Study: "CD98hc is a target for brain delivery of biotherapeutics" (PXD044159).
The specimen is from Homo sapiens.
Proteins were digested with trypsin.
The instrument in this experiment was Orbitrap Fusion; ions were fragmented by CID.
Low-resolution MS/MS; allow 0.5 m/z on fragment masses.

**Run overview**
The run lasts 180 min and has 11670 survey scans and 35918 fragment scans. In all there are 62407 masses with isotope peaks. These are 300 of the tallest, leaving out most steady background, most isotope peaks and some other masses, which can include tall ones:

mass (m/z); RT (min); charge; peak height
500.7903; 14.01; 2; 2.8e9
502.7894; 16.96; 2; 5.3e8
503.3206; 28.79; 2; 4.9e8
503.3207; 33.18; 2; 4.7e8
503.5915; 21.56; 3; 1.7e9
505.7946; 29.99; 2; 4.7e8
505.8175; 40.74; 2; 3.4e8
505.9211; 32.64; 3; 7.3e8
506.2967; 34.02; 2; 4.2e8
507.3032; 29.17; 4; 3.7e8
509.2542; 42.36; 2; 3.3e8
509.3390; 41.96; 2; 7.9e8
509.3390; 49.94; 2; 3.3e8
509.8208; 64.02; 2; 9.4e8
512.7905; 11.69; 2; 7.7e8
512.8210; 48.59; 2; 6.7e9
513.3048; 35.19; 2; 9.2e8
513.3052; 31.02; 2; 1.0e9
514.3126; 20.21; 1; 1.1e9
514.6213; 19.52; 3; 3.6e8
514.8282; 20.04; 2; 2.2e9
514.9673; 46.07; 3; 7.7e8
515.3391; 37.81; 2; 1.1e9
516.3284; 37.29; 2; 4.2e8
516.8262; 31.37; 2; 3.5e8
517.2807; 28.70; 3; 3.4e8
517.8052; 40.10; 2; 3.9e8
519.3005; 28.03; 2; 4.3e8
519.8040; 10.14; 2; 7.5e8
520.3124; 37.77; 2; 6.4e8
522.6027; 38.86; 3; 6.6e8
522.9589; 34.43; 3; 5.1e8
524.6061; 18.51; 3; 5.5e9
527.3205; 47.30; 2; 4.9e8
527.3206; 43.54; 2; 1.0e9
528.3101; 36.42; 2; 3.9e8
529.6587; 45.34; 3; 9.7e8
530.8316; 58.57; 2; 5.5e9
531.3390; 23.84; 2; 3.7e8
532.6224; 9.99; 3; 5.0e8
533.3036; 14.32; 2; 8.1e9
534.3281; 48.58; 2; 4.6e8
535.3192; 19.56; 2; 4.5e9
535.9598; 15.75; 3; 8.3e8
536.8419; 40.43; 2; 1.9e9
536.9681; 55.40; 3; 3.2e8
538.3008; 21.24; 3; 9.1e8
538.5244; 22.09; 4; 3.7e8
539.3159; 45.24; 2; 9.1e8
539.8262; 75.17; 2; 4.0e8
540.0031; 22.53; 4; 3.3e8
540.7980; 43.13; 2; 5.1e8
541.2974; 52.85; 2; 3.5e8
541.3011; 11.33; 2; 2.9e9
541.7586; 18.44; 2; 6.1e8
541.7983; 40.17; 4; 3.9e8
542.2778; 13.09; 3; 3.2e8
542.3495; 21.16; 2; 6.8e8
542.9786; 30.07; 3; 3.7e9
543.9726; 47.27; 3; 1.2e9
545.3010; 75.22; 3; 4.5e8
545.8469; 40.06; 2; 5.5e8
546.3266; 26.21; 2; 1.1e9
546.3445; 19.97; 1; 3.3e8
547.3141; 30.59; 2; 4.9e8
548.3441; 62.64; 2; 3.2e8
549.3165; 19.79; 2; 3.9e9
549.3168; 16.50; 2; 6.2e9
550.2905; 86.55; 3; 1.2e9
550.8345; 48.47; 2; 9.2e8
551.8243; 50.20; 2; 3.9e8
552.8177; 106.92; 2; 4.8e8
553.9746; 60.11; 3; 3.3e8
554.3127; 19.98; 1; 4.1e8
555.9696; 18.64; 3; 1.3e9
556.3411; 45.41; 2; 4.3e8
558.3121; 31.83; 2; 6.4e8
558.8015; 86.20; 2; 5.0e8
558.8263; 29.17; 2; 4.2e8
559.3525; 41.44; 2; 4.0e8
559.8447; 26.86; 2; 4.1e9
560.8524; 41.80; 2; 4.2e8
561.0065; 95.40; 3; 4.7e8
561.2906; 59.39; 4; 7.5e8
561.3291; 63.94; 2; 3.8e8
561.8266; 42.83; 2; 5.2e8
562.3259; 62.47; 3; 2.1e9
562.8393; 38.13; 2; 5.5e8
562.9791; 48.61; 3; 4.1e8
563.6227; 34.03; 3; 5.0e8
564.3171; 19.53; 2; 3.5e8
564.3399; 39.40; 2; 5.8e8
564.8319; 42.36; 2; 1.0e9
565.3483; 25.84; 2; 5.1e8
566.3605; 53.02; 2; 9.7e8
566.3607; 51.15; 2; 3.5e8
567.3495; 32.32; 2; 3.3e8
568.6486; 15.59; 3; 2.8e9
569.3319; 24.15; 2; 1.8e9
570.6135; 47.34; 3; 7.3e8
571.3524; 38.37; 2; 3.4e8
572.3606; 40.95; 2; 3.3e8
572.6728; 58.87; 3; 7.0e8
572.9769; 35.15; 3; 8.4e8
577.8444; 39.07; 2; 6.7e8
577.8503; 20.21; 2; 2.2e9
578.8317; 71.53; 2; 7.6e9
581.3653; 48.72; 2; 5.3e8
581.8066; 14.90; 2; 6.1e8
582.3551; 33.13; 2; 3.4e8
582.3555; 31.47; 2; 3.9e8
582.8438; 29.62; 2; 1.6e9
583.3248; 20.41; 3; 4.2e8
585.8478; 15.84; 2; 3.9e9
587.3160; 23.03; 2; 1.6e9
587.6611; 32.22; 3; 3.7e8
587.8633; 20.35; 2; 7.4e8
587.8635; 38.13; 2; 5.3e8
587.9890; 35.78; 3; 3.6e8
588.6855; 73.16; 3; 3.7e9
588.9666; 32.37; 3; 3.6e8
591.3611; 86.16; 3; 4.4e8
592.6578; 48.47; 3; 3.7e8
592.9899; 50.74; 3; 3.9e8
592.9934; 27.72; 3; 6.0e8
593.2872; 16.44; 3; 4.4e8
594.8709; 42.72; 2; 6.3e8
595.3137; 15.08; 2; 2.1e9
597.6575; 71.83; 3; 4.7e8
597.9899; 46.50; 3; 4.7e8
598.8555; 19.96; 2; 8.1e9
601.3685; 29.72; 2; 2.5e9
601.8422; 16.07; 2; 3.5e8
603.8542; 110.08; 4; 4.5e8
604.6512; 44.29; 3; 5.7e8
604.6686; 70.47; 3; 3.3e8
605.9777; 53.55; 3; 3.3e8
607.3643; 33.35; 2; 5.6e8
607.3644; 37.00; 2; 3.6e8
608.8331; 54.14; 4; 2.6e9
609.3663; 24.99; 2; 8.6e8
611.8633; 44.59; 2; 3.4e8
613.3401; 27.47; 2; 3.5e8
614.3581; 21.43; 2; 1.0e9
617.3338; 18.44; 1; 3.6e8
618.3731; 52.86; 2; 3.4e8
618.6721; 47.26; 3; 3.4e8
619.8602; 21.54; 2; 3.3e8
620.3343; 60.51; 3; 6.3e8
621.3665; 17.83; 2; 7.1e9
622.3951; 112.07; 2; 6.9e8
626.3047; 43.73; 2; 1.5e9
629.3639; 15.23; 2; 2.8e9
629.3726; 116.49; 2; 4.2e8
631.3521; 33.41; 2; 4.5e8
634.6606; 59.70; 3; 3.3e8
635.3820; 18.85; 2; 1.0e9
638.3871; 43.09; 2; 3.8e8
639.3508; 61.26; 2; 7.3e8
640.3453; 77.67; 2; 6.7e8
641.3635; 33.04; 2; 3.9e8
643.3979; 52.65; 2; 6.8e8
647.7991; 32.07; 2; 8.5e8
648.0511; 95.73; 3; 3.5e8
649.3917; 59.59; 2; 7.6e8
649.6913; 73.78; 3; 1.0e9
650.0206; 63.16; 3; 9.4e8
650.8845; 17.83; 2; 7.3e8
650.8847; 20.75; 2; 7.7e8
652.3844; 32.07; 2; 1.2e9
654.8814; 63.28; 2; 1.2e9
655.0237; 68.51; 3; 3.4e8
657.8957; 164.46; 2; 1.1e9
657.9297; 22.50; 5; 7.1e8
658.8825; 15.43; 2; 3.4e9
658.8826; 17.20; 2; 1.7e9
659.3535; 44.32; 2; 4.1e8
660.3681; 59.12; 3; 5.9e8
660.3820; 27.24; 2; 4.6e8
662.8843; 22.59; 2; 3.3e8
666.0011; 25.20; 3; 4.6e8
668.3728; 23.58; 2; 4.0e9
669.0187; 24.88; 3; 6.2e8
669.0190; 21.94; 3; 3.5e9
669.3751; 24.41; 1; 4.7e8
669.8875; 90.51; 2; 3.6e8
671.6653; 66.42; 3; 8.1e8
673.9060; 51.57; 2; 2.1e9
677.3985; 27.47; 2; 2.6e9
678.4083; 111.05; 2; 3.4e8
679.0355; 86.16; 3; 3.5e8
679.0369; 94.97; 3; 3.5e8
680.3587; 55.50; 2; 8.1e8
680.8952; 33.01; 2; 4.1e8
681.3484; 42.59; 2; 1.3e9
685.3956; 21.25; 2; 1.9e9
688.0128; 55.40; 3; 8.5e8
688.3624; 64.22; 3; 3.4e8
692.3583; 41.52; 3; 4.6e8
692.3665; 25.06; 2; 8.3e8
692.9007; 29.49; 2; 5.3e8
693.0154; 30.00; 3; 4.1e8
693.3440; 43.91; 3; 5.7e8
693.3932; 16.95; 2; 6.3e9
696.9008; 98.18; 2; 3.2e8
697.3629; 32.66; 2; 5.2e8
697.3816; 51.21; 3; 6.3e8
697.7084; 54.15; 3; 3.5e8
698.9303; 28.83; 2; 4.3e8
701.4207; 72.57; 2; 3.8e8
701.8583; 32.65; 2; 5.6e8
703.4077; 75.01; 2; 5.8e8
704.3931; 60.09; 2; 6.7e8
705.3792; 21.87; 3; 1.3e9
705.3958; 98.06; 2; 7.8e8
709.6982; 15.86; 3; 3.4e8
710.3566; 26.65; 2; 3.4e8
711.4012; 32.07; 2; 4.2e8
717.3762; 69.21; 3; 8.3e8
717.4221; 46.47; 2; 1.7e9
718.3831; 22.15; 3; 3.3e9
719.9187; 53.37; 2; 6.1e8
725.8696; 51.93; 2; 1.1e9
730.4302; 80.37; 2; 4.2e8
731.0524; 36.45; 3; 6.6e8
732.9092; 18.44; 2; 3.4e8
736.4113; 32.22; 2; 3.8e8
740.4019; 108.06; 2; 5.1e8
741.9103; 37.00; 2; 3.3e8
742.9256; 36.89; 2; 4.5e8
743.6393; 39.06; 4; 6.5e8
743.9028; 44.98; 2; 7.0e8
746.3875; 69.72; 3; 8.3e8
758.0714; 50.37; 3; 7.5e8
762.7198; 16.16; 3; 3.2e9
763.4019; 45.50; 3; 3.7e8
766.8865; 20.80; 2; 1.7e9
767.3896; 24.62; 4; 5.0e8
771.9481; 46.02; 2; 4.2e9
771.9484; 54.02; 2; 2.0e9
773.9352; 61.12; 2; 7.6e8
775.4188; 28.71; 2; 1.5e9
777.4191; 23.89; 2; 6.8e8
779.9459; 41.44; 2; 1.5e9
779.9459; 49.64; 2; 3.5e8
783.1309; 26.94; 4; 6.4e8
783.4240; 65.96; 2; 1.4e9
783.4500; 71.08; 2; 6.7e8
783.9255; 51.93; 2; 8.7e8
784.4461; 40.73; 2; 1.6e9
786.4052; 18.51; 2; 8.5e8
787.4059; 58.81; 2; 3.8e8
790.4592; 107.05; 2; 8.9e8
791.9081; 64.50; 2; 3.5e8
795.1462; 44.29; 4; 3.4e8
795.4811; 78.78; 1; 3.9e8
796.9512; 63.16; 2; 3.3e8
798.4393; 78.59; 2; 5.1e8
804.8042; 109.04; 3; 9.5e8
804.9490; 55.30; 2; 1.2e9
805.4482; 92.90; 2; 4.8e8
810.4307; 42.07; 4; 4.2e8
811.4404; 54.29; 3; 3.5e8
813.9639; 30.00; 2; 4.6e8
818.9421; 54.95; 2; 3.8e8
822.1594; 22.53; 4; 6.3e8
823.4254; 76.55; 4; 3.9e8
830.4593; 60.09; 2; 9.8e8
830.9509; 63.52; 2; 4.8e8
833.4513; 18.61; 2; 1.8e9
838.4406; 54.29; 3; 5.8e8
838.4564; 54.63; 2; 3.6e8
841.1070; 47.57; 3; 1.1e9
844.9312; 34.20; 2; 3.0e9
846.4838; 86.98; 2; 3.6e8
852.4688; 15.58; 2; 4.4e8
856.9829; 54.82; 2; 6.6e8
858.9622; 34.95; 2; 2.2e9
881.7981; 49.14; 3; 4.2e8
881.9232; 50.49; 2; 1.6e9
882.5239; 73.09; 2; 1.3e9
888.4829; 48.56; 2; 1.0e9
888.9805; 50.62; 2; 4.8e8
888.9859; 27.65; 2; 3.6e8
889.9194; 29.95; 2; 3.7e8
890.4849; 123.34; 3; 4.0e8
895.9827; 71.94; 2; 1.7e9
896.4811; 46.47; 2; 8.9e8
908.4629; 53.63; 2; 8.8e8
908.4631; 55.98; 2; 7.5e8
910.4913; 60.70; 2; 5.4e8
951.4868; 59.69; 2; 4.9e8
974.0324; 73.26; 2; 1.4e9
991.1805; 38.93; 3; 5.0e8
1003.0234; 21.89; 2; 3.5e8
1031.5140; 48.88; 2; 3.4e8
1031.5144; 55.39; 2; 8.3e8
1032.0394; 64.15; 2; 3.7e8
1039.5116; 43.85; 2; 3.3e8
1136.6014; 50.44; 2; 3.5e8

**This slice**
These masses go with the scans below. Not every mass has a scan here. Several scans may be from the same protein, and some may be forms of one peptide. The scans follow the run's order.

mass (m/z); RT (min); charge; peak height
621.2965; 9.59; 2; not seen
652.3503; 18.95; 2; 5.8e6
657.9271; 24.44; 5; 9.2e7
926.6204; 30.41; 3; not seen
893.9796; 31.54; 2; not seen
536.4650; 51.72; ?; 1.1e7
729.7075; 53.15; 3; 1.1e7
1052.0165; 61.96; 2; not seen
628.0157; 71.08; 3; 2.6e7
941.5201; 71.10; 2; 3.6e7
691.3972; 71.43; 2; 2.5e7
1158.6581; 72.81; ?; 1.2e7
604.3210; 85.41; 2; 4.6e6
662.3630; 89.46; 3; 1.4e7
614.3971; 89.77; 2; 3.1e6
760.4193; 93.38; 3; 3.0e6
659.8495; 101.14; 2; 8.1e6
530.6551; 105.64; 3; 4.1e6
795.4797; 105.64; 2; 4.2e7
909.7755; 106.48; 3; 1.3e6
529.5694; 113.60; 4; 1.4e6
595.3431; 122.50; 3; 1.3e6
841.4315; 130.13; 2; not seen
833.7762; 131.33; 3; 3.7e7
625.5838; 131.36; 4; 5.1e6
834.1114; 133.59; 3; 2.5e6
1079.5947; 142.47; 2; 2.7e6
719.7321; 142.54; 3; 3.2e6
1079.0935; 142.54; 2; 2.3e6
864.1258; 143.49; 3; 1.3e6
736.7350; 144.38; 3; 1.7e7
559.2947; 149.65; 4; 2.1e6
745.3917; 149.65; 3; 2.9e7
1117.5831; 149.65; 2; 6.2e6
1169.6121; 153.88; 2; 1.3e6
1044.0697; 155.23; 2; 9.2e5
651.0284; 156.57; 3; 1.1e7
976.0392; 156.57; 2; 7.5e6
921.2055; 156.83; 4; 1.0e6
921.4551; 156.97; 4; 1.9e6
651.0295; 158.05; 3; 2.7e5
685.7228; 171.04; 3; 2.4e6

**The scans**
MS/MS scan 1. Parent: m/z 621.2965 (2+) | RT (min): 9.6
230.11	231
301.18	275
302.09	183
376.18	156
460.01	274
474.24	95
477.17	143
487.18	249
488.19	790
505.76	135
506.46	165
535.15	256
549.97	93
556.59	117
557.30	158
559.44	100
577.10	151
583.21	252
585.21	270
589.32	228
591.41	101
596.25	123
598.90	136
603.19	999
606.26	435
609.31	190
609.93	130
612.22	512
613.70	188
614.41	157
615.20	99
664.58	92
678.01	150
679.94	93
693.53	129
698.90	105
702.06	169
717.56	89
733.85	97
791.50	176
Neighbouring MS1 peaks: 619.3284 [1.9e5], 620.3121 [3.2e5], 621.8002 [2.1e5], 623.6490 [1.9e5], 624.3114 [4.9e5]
Assignment: no peptide assigned

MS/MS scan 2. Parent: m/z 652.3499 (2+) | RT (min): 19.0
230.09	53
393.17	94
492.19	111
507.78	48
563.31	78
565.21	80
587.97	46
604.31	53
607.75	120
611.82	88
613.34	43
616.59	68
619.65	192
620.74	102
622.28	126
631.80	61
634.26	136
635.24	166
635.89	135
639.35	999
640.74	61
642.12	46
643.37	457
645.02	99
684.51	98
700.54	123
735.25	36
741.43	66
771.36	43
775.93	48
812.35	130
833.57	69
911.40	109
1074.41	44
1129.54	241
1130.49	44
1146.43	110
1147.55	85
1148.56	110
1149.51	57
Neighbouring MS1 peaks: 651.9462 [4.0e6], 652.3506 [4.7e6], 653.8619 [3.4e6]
Assignment: (tmt)-YVAHSGIGDR
Certainty: very high
From: Inter-alpha-trypsin inhibitor heavy chain H5 (ITIH5, Q86UX2)
Interpreted peaks:
393.17: b1
492.19: b2
507.78: b8^2
563.31: b3
565.21: b9^2
604.31: y6
643.37: prec-H2O^2
700.54: b4
741.43: y7
812.35: y8
911.40: y9
1129.54: b9
1130.49: b9 M+1

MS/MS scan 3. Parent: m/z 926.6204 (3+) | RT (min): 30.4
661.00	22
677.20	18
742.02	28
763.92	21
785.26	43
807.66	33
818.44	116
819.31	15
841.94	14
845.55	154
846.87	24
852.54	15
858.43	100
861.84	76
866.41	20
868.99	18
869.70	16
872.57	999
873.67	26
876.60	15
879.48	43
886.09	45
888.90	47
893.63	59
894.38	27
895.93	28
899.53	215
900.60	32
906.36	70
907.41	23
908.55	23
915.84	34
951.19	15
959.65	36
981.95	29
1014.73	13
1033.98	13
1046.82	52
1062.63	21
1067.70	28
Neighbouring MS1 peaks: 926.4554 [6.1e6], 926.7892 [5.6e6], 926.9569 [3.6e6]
Assignment: no reliable match

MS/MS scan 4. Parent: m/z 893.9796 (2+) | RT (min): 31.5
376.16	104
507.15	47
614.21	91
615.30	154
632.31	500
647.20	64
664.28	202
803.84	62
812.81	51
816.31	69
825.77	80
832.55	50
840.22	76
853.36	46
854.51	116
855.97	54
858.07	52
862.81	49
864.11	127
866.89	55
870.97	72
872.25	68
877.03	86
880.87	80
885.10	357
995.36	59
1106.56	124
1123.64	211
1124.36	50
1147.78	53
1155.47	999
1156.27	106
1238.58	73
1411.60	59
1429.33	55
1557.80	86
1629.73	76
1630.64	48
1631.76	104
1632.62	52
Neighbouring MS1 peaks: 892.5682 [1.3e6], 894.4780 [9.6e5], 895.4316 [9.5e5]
Assignment: (tmt)-YRDQFTDQQK(tmt)
Certainty: very high
From: Unconventional myosin-Ib (MYO1B, O43795)
Interpreted peaks:
376.16: y1
614.21: y3-H2O
615.30: y3-NH3
632.31: y3
647.20: b3-NH3
664.28: b3
885.10: prec-H2O^2
995.36: y6
1106.56: y7-NH3
1123.64: y7
1155.47: b7
1156.27: b7 M+1
1238.58: y8
1411.60: b9

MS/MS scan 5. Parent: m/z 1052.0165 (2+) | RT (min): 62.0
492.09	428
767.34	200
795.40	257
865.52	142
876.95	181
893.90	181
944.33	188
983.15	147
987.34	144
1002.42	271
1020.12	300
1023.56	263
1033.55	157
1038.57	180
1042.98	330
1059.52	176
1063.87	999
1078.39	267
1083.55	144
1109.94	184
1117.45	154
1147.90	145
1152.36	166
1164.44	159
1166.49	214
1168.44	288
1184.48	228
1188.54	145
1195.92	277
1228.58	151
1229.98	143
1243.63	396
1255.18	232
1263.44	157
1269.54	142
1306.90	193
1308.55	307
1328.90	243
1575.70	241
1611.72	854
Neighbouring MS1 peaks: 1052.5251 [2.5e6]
Assignment: (tmt)-SGPGPGLGSGSTSGPADSVMR
Certainty: high
From: Microtubule-associated protein 6 (MAP6, Q96JE9)
Interpreted peaks:
492.09: y4
767.34: a7
795.40: b7
865.52: y19^2
893.90: y20^2
1002.42: y10-H2O
1020.12: y10
1042.98: prec-H2O^2
1083.55: b11
1164.44: y12
1166.49: b12-H2O
1184.48: b12
1308.55: y14
1575.70: y17
1611.72: b17

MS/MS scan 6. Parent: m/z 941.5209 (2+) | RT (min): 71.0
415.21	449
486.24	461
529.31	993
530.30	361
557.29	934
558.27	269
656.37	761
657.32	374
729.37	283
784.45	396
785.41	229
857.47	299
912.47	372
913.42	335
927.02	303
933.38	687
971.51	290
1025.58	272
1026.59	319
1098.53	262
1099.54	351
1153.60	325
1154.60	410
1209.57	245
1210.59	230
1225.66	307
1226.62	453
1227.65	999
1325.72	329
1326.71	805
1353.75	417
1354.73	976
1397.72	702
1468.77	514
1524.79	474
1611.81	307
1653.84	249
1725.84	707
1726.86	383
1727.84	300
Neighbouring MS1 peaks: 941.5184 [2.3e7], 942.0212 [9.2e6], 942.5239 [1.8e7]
Assignment: (tmt)-GQAAVQQLQAEGLSPR
Certainty: very high
From: Carbonyl reductase [NADPH] 1 (CBR1, P16152) (or a close relative)
Interpreted peaks:
415.21: b2
486.24: b3
529.31: y5
530.30: y5 M+1
557.29: b4
558.27: b4 M+1
656.37: b5
657.32: b5 M+1
729.37: y7
784.45: b6
785.41: b6 M+1
857.47: y8
912.47: b7
1025.58: b8
1098.53: y10
1153.60: b9
1209.57: y11-NH3
1210.59: y11-NH3 M+1
1226.62: y11
1325.72: y12
1353.75: b11

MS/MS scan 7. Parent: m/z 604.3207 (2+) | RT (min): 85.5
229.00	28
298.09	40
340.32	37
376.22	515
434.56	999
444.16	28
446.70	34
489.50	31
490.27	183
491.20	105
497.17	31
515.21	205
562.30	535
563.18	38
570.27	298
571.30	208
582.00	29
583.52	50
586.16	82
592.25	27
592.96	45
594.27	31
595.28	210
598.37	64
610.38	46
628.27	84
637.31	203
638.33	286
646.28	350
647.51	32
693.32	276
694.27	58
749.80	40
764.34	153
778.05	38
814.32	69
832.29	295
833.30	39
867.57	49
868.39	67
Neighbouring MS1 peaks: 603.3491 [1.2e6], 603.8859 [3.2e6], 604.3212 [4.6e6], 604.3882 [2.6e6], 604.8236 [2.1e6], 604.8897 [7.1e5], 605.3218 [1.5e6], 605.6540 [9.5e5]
Assignment: DLSQAMWK(tmt)
Certainty: very high
From: Unconventional myosin-Ib (MYO1B, O43795)
Interpreted peaks:
229.00: b2
298.09: b3-H2O
376.22: y1
444.16: b4
446.70: y5^2
490.27: y6^2
497.17: b5-H2O
515.21: b5
562.30: y2
563.18: y2 M+1
595.28: prec-H2O^2
628.27: b6-H2O
646.28: b6
693.32: y3
694.27: y3 M+1
764.34: y4
814.32: b7-H2O
832.29: b7
833.30: b7 M+1

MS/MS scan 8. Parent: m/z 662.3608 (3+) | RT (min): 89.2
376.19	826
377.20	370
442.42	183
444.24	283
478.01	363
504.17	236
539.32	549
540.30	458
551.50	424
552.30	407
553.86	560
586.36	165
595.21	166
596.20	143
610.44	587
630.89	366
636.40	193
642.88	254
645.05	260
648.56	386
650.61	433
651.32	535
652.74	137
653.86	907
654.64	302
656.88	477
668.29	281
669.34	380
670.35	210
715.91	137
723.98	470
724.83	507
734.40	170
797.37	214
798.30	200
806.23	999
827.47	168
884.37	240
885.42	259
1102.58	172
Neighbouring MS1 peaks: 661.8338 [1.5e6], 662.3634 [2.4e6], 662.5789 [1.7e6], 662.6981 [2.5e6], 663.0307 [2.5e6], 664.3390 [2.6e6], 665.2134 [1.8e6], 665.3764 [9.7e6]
Assignment: (tmt)-ITPGAR(cit)GAFSEEYK(tmt)
Certainty: moderate
From: 2',3'-cyclic-nucleotide 3'-phosphodiesterase (CNP, P09543), if the peptide is right
Interpreted peaks:
376.19: y1
442.42: b7^2
444.24: b2
478.01: b8^2
539.32: y2
551.50: b9^2
595.21: b10^2
651.32: b5-H2O or y3-NH3
668.29: y3
669.34: b5
670.35: b5 M+1
723.98: b12^2
797.37: y4
884.37: y5
1102.58: y7

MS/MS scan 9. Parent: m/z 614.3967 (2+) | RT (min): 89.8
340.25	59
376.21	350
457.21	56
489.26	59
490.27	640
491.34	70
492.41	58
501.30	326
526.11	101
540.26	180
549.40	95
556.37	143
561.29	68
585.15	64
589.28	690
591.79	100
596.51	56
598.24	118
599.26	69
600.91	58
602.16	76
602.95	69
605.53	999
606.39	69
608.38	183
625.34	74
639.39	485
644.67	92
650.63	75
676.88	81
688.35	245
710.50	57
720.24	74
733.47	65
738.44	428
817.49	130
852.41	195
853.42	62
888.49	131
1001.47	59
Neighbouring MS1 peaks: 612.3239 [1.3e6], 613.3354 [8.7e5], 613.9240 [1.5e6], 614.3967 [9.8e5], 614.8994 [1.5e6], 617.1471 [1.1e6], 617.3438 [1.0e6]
Assignment: IIIAEVVNK(tmt)
Certainty: very high
From: Unconventional myosin-Ib (MYO1B, O43795)
Interpreted peaks:
340.25: b3
376.21: y1
490.27: y2
491.34: y2 M+1
501.30: y7^2
540.26: b5
589.28: y3
605.53: prec-H2O^2
639.39: b6
688.35: y4
710.50: a7
738.44: b7
817.49: y5
852.41: b8
853.42: b8 M+1
888.49: y6
1001.47: y7

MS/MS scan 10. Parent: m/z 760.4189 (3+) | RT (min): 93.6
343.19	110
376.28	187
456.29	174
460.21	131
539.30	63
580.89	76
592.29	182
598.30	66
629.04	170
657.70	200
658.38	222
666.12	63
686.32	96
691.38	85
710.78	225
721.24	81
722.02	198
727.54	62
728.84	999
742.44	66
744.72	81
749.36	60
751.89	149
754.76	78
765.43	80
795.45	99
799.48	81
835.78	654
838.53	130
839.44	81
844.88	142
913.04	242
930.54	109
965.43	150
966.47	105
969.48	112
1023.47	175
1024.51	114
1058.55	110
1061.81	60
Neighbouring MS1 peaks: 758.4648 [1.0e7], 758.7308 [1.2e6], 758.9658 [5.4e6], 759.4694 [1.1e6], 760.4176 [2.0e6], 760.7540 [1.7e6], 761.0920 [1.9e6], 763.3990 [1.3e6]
Assignment: (tmt)-LLPPDAEGPHGQFVSEK(tmt)
Certainty: very high
From: Carbonyl reductase [NADPH] 1 (CBR1, P16152)
Interpreted peaks:
343.19: b1
376.28: y1
456.29: b2
580.89: y8^2
592.29: y3
629.04: b10^2 or y9^2
657.70: y10^2 or b11^2
691.38: y4
721.24: b12^2
765.43: b5
835.78: b14-H2O^2 or b14-NH3^2
838.53: y5
839.44: y5 M+1
844.88: b14^2
965.43: b7
966.47: y6
969.48: y16^2
1023.47: y7
1024.51: y7 M+1

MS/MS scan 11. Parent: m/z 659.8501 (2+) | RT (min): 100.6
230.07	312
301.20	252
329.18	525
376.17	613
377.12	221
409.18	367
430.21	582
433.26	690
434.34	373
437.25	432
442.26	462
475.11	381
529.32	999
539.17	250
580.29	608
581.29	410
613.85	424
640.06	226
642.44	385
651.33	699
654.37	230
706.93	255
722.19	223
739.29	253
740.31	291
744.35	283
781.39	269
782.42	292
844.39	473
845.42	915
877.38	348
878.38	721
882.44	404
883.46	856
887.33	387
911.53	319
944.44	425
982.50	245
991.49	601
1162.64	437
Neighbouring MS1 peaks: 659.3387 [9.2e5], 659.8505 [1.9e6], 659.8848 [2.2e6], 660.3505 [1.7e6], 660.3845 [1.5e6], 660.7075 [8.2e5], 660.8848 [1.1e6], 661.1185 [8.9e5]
Assignment: M(ox)DLVTYFGK(tmt)
Certainty: very high
From: 2',3'-cyclic-nucleotide 3'-phosphodiesterase (CNP, P09543)
Interpreted peaks:
376.17: y1
377.12: y1 M+1
433.26: y2
475.11: b4
580.29: y3
722.19: b6-NH3
739.29: b6
844.39: y5

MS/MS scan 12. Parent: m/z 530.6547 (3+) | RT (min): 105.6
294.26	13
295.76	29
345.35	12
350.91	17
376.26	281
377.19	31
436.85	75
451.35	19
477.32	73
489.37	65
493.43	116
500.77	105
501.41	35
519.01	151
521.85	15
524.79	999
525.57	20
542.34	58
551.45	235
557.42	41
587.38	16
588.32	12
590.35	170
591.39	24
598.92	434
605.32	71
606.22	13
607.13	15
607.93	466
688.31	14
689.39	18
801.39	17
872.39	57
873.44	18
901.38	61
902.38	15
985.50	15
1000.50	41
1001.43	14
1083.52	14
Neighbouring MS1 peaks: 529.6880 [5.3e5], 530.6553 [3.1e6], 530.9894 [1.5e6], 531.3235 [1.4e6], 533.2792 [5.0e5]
Assignment: (tmt)-DTELLALQTK(tmt)
Certainty: high
Next best: (tmt)-ESELLALQTK(tmt) - very low
From: ELKS/Rab6-interacting/CAST family member 1 (ERC1, Q8IUD2)
Interpreted peaks (best match):
376.26: y1
377.19: y1 M+1
436.85: b6^2
477.32: y2
493.43: b7^2
524.79: prec-H2O^3
598.92: b9-H2O^2
605.32: y3
606.22: y3 M+1
607.93: b9^2
801.39: b5
872.39: b6
873.44: b6 M+1
985.50: b7

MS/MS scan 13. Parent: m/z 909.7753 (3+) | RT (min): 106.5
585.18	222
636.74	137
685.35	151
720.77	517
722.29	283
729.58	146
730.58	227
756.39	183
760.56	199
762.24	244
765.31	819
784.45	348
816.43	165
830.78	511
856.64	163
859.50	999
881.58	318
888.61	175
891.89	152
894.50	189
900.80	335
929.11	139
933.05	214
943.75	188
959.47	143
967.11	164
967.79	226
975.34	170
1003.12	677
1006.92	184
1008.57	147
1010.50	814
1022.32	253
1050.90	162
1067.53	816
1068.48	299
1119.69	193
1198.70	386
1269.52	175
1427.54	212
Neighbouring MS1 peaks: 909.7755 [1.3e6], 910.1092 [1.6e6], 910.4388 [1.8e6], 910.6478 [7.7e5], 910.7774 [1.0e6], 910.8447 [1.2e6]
Assignment: (tmt)-MDGLEEAHGMSAAMGPEPVVQSVR
Certainty: high
From: Inter-alpha-trypsin inhibitor heavy chain H5 (ITIH5, Q86UX2)
Interpreted peaks:
585.18: y17^3 or b9^2
720.77: b12-H2O^2
756.39: b13-H2O^2
765.31: b13^2
784.45: y7
830.78: b14^2
859.50: b15^2
975.34: b7
1010.50: y9
1067.53: y10
1068.48: y10 M+1
1198.70: y11
1269.52: y12
1427.54: y14

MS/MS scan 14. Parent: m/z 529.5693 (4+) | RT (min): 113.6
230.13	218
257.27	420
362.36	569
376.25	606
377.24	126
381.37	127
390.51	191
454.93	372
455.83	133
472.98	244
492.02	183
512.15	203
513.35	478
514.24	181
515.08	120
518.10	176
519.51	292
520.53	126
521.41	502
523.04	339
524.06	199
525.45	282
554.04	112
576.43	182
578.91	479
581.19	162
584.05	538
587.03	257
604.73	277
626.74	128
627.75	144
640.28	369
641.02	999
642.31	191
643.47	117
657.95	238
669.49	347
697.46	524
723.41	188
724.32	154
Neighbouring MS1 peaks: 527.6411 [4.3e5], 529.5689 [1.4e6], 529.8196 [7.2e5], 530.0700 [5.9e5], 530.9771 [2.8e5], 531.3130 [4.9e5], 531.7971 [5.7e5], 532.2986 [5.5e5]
Assignment: (tmt)-LVISHEEELIPLHK(tmt)
Certainty: very high
From: Chromodomain-helicase-DNA-binding protein 1 (CHD1, O14646)
Interpreted peaks:
257.27: y2^2
362.36: y4^2
376.25: y1
377.24: y1 M+1
390.51: b5^2
454.93: b6^2
513.35: y2
514.24: y2 M+1
519.51: b7^2
584.05: b8^2
604.73: y8^2
640.28: b9^2
642.31: b4
723.41: y4

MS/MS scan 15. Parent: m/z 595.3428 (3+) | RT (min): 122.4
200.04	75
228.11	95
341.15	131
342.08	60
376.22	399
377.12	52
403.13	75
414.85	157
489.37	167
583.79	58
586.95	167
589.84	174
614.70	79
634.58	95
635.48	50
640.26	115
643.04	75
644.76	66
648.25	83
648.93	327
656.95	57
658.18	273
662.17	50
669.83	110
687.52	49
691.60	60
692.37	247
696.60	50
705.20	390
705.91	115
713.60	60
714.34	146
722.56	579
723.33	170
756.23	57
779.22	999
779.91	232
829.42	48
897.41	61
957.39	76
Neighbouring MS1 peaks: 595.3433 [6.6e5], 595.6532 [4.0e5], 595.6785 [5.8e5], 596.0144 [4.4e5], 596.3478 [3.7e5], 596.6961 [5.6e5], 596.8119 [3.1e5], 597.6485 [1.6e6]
Assignment: NLLESYHVPELIK(tmt)
Certainty: very high
From: Leucine-rich PPR motif-containing protein, mitochondrial (LRPPRC, P42704)
Interpreted peaks:
200.04: a2
228.11: b2
341.15: b3
376.22: y1
377.12: y1 M+1
414.85: y5^2
489.37: y2
614.70: y8^2
648.25: b11^2
658.18: y9^2
705.20: b12^2
722.56: y10^2
779.22: y11^2

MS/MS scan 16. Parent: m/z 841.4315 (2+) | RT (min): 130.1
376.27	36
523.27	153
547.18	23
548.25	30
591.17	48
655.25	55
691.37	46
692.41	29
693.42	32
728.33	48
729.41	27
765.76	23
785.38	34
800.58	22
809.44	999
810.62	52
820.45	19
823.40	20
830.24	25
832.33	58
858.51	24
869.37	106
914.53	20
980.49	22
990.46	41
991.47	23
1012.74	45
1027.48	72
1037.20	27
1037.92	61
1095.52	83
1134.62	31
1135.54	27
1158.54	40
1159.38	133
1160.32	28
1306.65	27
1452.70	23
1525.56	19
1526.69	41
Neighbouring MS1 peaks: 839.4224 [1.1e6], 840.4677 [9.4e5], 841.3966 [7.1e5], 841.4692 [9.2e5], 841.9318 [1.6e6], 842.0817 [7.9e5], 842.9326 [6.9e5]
Assignment: (tmt)-YM(ox)DIEFDFK(tmt)
Certainty: very high
From: Unconventional myosin-Ib (MYO1B, O43795) (or a close relative)
Interpreted peaks:
376.27: y1
523.27: y2
655.25: b3
785.38: y4
832.33: prec-H2O^2
869.37: a5
1027.48: y6
1159.38: b7
1160.32: b7 M+1
1306.65: b8

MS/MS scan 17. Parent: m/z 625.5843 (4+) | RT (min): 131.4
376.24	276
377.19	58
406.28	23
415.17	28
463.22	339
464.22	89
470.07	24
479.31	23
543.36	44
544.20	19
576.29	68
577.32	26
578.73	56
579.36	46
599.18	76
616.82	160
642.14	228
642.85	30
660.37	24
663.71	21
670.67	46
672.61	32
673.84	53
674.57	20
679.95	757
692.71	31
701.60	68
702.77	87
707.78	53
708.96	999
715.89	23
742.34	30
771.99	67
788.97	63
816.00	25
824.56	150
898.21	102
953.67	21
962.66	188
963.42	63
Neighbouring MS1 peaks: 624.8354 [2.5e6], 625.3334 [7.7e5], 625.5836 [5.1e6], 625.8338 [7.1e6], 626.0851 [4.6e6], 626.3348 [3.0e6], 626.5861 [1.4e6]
Assignment: (tmt)-GIVDQSQQAYQEAFEISK(tmt)
Certainty: high
From: 14-3-3 protein zeta/delta (YWHAZ, P63104)
Interpreted peaks:
376.24: y1
377.19: y1 M+1
463.22: y2
464.22: y2 M+1
576.29: y3
577.32: y3 M+1
578.73: b9^2
660.37: b10^2
707.78: y10^2
742.34: b5
771.99: y11^2
788.97: b12^2
824.56: b13^2
898.21: b14^2
962.66: b15^2

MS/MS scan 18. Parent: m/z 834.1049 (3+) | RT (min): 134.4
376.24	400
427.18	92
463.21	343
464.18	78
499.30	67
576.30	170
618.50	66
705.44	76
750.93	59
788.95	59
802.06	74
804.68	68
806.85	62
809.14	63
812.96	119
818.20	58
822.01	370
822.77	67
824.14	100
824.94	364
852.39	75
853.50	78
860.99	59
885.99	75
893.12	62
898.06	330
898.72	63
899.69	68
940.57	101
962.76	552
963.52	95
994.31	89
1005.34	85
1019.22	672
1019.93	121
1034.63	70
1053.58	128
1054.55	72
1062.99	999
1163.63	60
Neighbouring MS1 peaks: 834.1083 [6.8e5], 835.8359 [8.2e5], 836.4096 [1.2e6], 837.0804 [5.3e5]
Assignment: (tmt)-GIVDQSQ(deam)QAYQEAFEISK(tmt)
Certainty: very low
Next best: (tmt)-GIVDQ(deam)SQQAYQEAFEISK(tmt) - very low; (tmt)-GIVDQSQQ(deam)AYQEAFEISK(tmt) - very low; (tmt)-GIVDQSQQAYQ(deam)EAFEISK(tmt) - very low
From: 14-3-3 protein zeta/delta (YWHAZ, P63104), if the peptide is right
Interpreted peaks (best match):
376.24: y1
427.18: y5^2
463.21: y2
464.18: y2 M+1
499.30: b3
576.30: y3
705.44: y4
824.94: b13^2
852.39: y5
898.06: b14^2
962.76: b15^2
1019.22: b16^2
1062.99: b17^2
1163.63: y8-NH3

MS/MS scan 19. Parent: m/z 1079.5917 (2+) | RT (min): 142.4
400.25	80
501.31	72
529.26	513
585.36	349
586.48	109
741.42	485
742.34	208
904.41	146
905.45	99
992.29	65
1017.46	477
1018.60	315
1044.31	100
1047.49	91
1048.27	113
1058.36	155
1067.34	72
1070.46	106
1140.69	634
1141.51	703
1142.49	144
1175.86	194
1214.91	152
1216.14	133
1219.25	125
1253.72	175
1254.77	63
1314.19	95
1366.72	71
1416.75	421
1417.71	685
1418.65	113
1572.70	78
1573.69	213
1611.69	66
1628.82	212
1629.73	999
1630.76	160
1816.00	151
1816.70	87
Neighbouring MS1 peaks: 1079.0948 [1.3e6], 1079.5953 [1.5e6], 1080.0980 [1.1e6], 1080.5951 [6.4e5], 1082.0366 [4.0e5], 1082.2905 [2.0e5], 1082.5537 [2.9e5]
Assignment: (tmt)-LGEPDYIPSQQDILLAR isolated at M+1
Certainty: moderate
Next best: (tmt)-LGEPDYIPSQQ(deam)DILLAR - very low
From: Guanine nucleotide-binding protein subunit alpha-13 (GNA13, Q14344)
Interpreted peaks (best match):
400.25: b2
501.31: a3
529.26: b3
585.36: y5
586.48: y5 M+1
741.42: b5
742.34: b5 M+1
904.41: b6
905.45: b6 M+1
1017.46: b7
1018.60: b7 M+1
1140.69: y10
1253.72: y11
1254.77: y11 M+1
1416.75: y12
1572.70: b12
1611.69: y14-NH3
1628.82: y14

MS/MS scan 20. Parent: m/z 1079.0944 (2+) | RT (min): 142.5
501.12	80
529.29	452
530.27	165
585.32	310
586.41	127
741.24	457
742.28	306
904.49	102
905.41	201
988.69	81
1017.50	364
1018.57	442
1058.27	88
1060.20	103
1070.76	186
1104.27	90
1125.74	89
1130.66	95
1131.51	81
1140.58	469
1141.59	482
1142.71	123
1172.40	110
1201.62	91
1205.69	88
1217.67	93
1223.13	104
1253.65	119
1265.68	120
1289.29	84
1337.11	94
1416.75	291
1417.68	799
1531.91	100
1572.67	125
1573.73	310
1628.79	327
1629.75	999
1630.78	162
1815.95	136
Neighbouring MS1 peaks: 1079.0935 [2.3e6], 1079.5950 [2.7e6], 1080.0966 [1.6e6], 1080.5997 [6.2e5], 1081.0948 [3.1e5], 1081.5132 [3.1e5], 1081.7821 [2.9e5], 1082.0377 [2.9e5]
Assignment: (tmt)-LGEPDYIPSQQDILLAR
Certainty: high
From: Guanine nucleotide-binding protein subunit alpha-13 (GNA13, Q14344)
Interpreted peaks:
501.12: a3
529.29: b3
530.27: b3 M+1
585.32: y5
586.41: y5 M+1
741.24: b5
904.49: b6
1017.50: b7
1140.58: y10
1201.62: b9
1253.65: y11
1416.75: y12
1531.91: y13
1572.67: b12
1628.79: y14

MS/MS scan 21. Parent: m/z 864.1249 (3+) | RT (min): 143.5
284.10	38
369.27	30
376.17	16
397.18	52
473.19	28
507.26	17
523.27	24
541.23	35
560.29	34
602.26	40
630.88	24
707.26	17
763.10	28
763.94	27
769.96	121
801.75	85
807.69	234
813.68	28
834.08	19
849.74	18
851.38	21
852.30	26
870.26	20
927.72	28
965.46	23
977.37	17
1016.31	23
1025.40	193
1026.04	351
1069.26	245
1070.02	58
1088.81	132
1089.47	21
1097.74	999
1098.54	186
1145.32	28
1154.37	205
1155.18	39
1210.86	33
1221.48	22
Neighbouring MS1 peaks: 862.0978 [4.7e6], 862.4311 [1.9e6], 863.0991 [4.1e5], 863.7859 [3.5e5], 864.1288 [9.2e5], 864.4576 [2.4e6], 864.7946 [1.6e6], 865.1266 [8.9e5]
Assignment: VALIGSPVDLTYTYDHLGDSPK(tmt)
Certainty: very high
From: NADH-ubiquinone oxidoreductase 75 kDa subunit, mitochondrial (NDUFS1, P28331)
Interpreted peaks:
284.10: b3
376.17: y1
397.18: b4
473.19: y2
523.27: b6-H2O
541.23: b6
560.29: y3
630.88: y9^2
763.10: y11^2
769.96: y19^3
801.75: y20-NH3^3 or y20-H2O^3
807.69: y20^3
852.30: b9
1025.40: y16^2
1069.26: y17^2
1088.81: y18-H2O^2 or y18-NH3^2
1097.74: y18^2
1154.37: y19^2

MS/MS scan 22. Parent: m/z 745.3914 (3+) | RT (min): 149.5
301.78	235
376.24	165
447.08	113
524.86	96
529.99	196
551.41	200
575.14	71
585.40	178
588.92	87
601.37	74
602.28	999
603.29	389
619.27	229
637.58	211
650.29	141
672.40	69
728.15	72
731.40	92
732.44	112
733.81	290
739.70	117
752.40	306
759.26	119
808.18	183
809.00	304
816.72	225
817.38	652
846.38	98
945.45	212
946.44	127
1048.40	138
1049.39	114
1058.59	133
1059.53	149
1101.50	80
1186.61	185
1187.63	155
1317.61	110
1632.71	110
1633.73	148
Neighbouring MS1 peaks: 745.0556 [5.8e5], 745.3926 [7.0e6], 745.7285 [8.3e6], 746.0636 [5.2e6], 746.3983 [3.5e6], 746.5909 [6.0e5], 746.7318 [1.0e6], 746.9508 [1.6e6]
Assignment: (tmt)-ELLSSWLQSDDEPEK(tmt)
Certainty: very high
From: Inter-alpha-trypsin inhibitor heavy chain H5 (ITIH5, Q86UX2)
Interpreted peaks:
301.78: y3^2
376.24: y1
524.86: y7^2
529.99: b7^2
585.40: b3
588.92: y8^2
602.28: y3
603.29: y3 M+1
637.58: b9^2
672.40: b4
731.40: y4
739.70: prec-H2O^3
752.40: b11^2
759.26: b5
817.38: b12^2
846.38: y5
945.45: b6
946.44: b6 M+1
1048.40: y7
1049.39: y7 M+1
1058.59: b7
1186.61: b8
1187.63: b8 M+1
1632.71: b12

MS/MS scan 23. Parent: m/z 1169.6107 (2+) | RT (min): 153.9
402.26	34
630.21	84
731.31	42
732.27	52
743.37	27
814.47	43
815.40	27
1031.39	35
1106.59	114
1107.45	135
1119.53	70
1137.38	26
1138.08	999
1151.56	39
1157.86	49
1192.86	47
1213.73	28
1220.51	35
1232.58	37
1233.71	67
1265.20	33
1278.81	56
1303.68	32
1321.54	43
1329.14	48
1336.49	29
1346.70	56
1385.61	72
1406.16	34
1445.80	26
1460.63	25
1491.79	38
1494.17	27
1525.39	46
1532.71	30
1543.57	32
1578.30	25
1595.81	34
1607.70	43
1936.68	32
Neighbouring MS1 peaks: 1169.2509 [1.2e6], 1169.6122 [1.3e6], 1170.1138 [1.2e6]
Assignment: (tmt)-ALSEIAGM(ox)TLPYDTLDQVR
Certainty: high
From: NADH-ubiquinone oxidoreductase 75 kDa subunit, mitochondrial (NDUFS1, P28331)
Interpreted peaks:
402.26: y3
630.21: y5 or b4
731.31: y6
743.37: b5
814.47: b6
815.40: b6 M+1
1106.59: y9
1119.53: b9
1232.58: b10
1303.68: y11-NH3
1595.81: y14
1607.70: b13

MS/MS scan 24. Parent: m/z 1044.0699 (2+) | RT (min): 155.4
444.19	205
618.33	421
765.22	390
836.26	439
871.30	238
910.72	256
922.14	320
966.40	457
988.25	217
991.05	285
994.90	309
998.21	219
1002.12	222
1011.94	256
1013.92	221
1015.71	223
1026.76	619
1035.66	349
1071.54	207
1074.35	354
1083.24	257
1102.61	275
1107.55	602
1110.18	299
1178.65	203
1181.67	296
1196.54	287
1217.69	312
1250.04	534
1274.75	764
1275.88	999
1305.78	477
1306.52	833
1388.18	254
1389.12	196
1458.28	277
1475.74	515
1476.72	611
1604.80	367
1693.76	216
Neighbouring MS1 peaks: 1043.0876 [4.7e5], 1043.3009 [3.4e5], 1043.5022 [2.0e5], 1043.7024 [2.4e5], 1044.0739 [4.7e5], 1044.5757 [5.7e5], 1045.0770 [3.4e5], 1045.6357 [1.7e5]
Assignment: EQLLQSNPVLEAFGNAK(tmt)
Certainty: moderate
From: Unconventional myosin-Ib (MYO1B, O43795) (or a close relative), if the peptide is right
Interpreted peaks:
618.33: y4
765.22: y5
836.26: y6
1274.75: y10
1475.74: y12
1693.76: b16-H2O

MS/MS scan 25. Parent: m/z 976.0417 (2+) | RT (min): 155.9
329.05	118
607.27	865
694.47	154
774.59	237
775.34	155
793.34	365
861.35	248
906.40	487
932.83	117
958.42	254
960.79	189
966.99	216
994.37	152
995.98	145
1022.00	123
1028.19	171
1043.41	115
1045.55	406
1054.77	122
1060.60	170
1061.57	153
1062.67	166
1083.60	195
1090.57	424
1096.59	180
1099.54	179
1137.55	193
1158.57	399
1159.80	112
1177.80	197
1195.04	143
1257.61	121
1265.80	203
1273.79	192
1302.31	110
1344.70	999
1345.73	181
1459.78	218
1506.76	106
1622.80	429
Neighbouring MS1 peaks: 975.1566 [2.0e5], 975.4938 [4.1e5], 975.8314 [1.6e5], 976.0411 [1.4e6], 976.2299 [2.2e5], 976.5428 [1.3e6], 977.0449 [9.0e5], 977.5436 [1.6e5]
Assignment: (tmt)-VYDSVLALSTEVQAAR
Certainty: very high
From: Claudin-5 (CLDN5, O00501)
Interpreted peaks:
329.05: b1
607.27: b3
694.47: b4
775.34: b5-H2O
793.34: b5
861.35: y8
906.40: b6
966.99: prec-H2O^2
1045.55: y10
1090.57: b8
1158.57: y11
1257.61: y12
1344.70: y13
1345.73: y13 M+1
1459.78: y14
1506.76: b12
1622.80: y15

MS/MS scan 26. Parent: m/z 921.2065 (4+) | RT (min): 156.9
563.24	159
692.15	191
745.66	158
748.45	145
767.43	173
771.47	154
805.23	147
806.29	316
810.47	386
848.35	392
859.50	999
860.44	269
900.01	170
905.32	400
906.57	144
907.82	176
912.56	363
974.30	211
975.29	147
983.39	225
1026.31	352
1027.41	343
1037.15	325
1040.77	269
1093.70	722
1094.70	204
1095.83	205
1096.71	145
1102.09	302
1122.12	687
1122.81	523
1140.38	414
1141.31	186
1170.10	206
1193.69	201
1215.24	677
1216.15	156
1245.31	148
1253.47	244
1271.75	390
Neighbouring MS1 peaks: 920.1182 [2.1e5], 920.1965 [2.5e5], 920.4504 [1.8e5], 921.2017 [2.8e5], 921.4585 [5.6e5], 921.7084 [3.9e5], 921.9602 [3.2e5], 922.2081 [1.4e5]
Assignment: (tmt)-GSLVALGFSDGQEARPEEIGWLNGYNETTGER
Certainty: high
From: Phosphatidylinositol 3-kinase regulatory subunit alpha (PIK3R1, P27986)
Interpreted peaks:
563.24: y5
692.15: y6
805.23: y14^2
806.29: y7
859.50: b15^2
907.82: b16^2
983.39: y17^2
1026.31: y9
1037.15: b18^2
1093.70: b19^2
1122.12: b20^2
1140.38: y10
1141.31: y10 M+1
1215.24: b21^2
1253.47: y11
1271.75: b22^2

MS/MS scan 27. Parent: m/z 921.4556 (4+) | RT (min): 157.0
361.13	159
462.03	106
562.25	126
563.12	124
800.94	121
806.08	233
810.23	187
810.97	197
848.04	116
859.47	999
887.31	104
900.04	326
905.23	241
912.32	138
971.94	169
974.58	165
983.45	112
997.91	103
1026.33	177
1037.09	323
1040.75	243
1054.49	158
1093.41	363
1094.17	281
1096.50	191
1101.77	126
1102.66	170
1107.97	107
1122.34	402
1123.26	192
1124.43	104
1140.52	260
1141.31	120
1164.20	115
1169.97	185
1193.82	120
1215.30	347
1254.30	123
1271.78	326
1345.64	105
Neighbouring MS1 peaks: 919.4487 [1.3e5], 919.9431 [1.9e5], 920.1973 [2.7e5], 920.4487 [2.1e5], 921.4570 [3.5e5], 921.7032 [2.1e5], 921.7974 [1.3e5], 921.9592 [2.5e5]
Assignment: (tmt)-GSLVALGFSDGQEARPEEIGWLNGYNETTGER isolated at M+1
Certainty: moderate
Next best: (tmt)-GSLVALGFSDGQEARPEEIGWLN(deam)GYNETTGER - very low
From: Phosphatidylinositol 3-kinase regulatory subunit alpha (PIK3R1, P27986)
Interpreted peaks (best match):
361.13: y3
462.03: y4
859.47: b15^2
974.58: b8
983.45: y17^2
1026.33: y9
1037.09: b18^2
1093.41: b19^2
1096.50: y19^2
1122.34: b20^2
1140.52: y10
1215.30: b21^2
1271.78: b22^2
1345.64: y24-H2O^2

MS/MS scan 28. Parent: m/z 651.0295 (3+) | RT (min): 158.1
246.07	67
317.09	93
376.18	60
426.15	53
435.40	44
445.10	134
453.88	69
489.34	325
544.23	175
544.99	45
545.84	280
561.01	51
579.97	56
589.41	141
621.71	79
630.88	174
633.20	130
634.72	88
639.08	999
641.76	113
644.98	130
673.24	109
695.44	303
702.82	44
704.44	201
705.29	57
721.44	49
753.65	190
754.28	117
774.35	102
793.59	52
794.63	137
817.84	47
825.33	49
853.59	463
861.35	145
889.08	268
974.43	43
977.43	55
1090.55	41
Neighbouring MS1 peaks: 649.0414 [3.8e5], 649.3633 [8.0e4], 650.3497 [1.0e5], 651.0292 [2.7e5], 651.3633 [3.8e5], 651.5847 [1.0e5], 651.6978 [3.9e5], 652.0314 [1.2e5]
Assignment: (tmt)-VYDSVLALSTEVQAAR
Certainty: very high
From: Claudin-5 (CLDN5, O00501)
Interpreted peaks:
246.07: y2
317.09: y3
445.10: y4
489.34: b7^2
544.23: y5
545.84: b8^2
579.97: y11^2
589.41: b9^2
630.88: b10-H2O^2
644.98: prec-H2O^3
673.24: y6
695.44: b11-H2O^2
704.44: b11^2
721.44: y14-H2O^2
753.65: b12^2
774.35: y7
817.84: b13^2
853.59: b14^2
861.35: y8
889.08: b15^2
974.43: y9
977.43: b7
1090.55: b8

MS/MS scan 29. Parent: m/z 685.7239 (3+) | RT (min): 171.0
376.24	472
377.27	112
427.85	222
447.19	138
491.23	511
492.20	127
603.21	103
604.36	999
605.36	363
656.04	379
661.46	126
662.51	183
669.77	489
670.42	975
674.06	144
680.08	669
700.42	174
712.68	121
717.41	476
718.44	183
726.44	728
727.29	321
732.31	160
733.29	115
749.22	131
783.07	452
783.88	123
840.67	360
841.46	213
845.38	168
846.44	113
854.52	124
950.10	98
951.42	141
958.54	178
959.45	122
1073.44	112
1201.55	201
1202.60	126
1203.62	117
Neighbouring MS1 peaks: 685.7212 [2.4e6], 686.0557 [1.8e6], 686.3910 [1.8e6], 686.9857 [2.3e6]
Assignment: (tmt)-EIMEILNEHLLDK(tmt)
Certainty: very high
From: WASH complex subunit 4 (WASHC4, Q2M389)
Interpreted peaks:
376.24: y1
377.27: y1 M+1
427.85: y5^2
491.23: y2
603.21: b3
604.36: y3
605.36: y3 M+1
662.51: y9^2
669.77: b9^2
700.42: y4-NH3
717.41: y4
718.44: y4 M+1
726.44: b10^2
732.31: b4
783.07: b11^2
840.67: b12^2
845.38: b5
846.44: b5 M+1
854.52: y5
958.54: b6
959.45: b6 M+1
1201.55: b8
1202.60: b8 M+1

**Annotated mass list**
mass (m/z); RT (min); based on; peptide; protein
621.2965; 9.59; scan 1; not assigned; -
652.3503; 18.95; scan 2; (tmt)-YVAHSGIGDR; ITIH5
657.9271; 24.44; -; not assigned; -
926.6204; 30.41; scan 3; not assigned; -
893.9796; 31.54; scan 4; (tmt)-YRDQFTDQQK(tmt); MYO1B
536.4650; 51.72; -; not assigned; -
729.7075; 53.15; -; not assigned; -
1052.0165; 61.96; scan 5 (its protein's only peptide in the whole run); (tmt)-SGPGPGLGSGSTSGPADSVMR; MAP6 (rests on one peptide)
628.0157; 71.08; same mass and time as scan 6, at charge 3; (tmt)-GQAAVQQLQAEGLSPR; CBR1 (or a close relative)
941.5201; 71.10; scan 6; (tmt)-GQAAVQQLQAEGLSPR; CBR1 (or a close relative)
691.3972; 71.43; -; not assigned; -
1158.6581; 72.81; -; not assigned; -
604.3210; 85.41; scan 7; DLSQAMWK(tmt); MYO1B
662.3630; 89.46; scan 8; (tmt)-ITPGAR(cit)GAFSEEYK(tmt) (uncertain); CNP, if the peptide is right
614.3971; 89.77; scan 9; IIIAEVVNK(tmt); MYO1B
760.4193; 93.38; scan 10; (tmt)-LLPPDAEGPHGQFVSEK(tmt); CBR1
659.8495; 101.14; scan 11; M(ox)DLVTYFGK(tmt); CNP
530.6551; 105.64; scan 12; (tmt)-DTELLALQTK(tmt); ERC1
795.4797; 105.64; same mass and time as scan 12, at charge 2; (tmt)-DTELLALQTK(tmt); ERC1
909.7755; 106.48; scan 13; (tmt)-MDGLEEAHGMSAAMGPEPVVQSVR; ITIH5
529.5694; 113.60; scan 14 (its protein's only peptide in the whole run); (tmt)-LVISHEEELIPLHK(tmt); CHD1 (rests on one peptide)
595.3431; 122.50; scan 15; NLLESYHVPELIK(tmt); LRPPRC
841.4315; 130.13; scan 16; (tmt)-YM(ox)DIEFDFK(tmt); MYO1B (or a close relative)
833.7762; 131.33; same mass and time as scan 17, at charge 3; (tmt)-GIVDQSQQAYQEAFEISK(tmt); YWHAZ
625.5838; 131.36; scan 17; (tmt)-GIVDQSQQAYQEAFEISK(tmt); YWHAZ
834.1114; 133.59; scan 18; (tmt)-GIVDQSQ(deam)QAYQEAFEISK(tmt) (only a guess); YWHAZ, if the peptide is right
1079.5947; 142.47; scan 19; (tmt)-LGEPDYIPSQQDILLAR isolated at M+1 (uncertain); GNA13
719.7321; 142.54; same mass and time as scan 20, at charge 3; (tmt)-LGEPDYIPSQQDILLAR; GNA13
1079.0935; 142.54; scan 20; (tmt)-LGEPDYIPSQQDILLAR; GNA13
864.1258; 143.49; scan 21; VALIGSPVDLTYTYDHLGDSPK(tmt); NDUFS1
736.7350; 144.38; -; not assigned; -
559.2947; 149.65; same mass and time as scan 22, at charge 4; (tmt)-ELLSSWLQSDDEPEK(tmt); ITIH5
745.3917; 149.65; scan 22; (tmt)-ELLSSWLQSDDEPEK(tmt); ITIH5
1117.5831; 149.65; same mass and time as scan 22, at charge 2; (tmt)-ELLSSWLQSDDEPEK(tmt); ITIH5
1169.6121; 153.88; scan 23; (tmt)-ALSEIAGM(ox)TLPYDTLDQVR; NDUFS1
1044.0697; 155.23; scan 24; EQLLQSNPVLEAFGNAK(tmt) (uncertain); MYO1B (or a close relative), if the peptide is right
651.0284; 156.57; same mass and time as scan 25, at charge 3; (tmt)-VYDSVLALSTEVQAAR; CLDN5
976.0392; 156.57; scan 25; (tmt)-VYDSVLALSTEVQAAR; CLDN5
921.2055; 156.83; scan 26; (tmt)-GSLVALGFSDGQEARPEEIGWLNGYNETTGER; PIK3R1
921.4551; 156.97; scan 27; (tmt)-GSLVALGFSDGQEARPEEIGWLNGYNETTGER isolated at M+1 (modification uncertain); PIK3R1
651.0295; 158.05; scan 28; (tmt)-VYDSVLALSTEVQAAR; CLDN5
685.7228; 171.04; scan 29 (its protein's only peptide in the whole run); (tmt)-EIMEILNEHLLDK(tmt); WASHC4 (rests on one peptide)

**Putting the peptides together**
- Scans 2, 13 and 22: 3 peptides of Inter-alpha-trypsin inhibitor heavy chain H5 (ITIH5, Q86UX2). These scans cover residues 387-396, 584-598 and 630-653 of its 942 residues.
- Scans 4, 7, 9 and 16: 4 peptides of Unconventional myosin-Ib (MYO1B, O43795). These scans cover residues 169-177, 537-544, 926-935 and 987-995 of its 1136 residues. 1 of the peptides could also come from a close relative. Scan 24 may belong here too.
- Scans 6 and 10: 2 peptides of Carbonyl reductase [NADPH] 1 (CBR1, P16152). These scans cover residues 43-58 and 256-272 of its 277 residues. 1 of the peptides could also come from a close relative.
- Scans 21 and 23: 2 peptides of NADH-ubiquinone oxidoreductase 75 kDa subunit, mitochondrial (NDUFS1, P28331). These scans cover residues 429-450 and 625-643 of its 727 residues.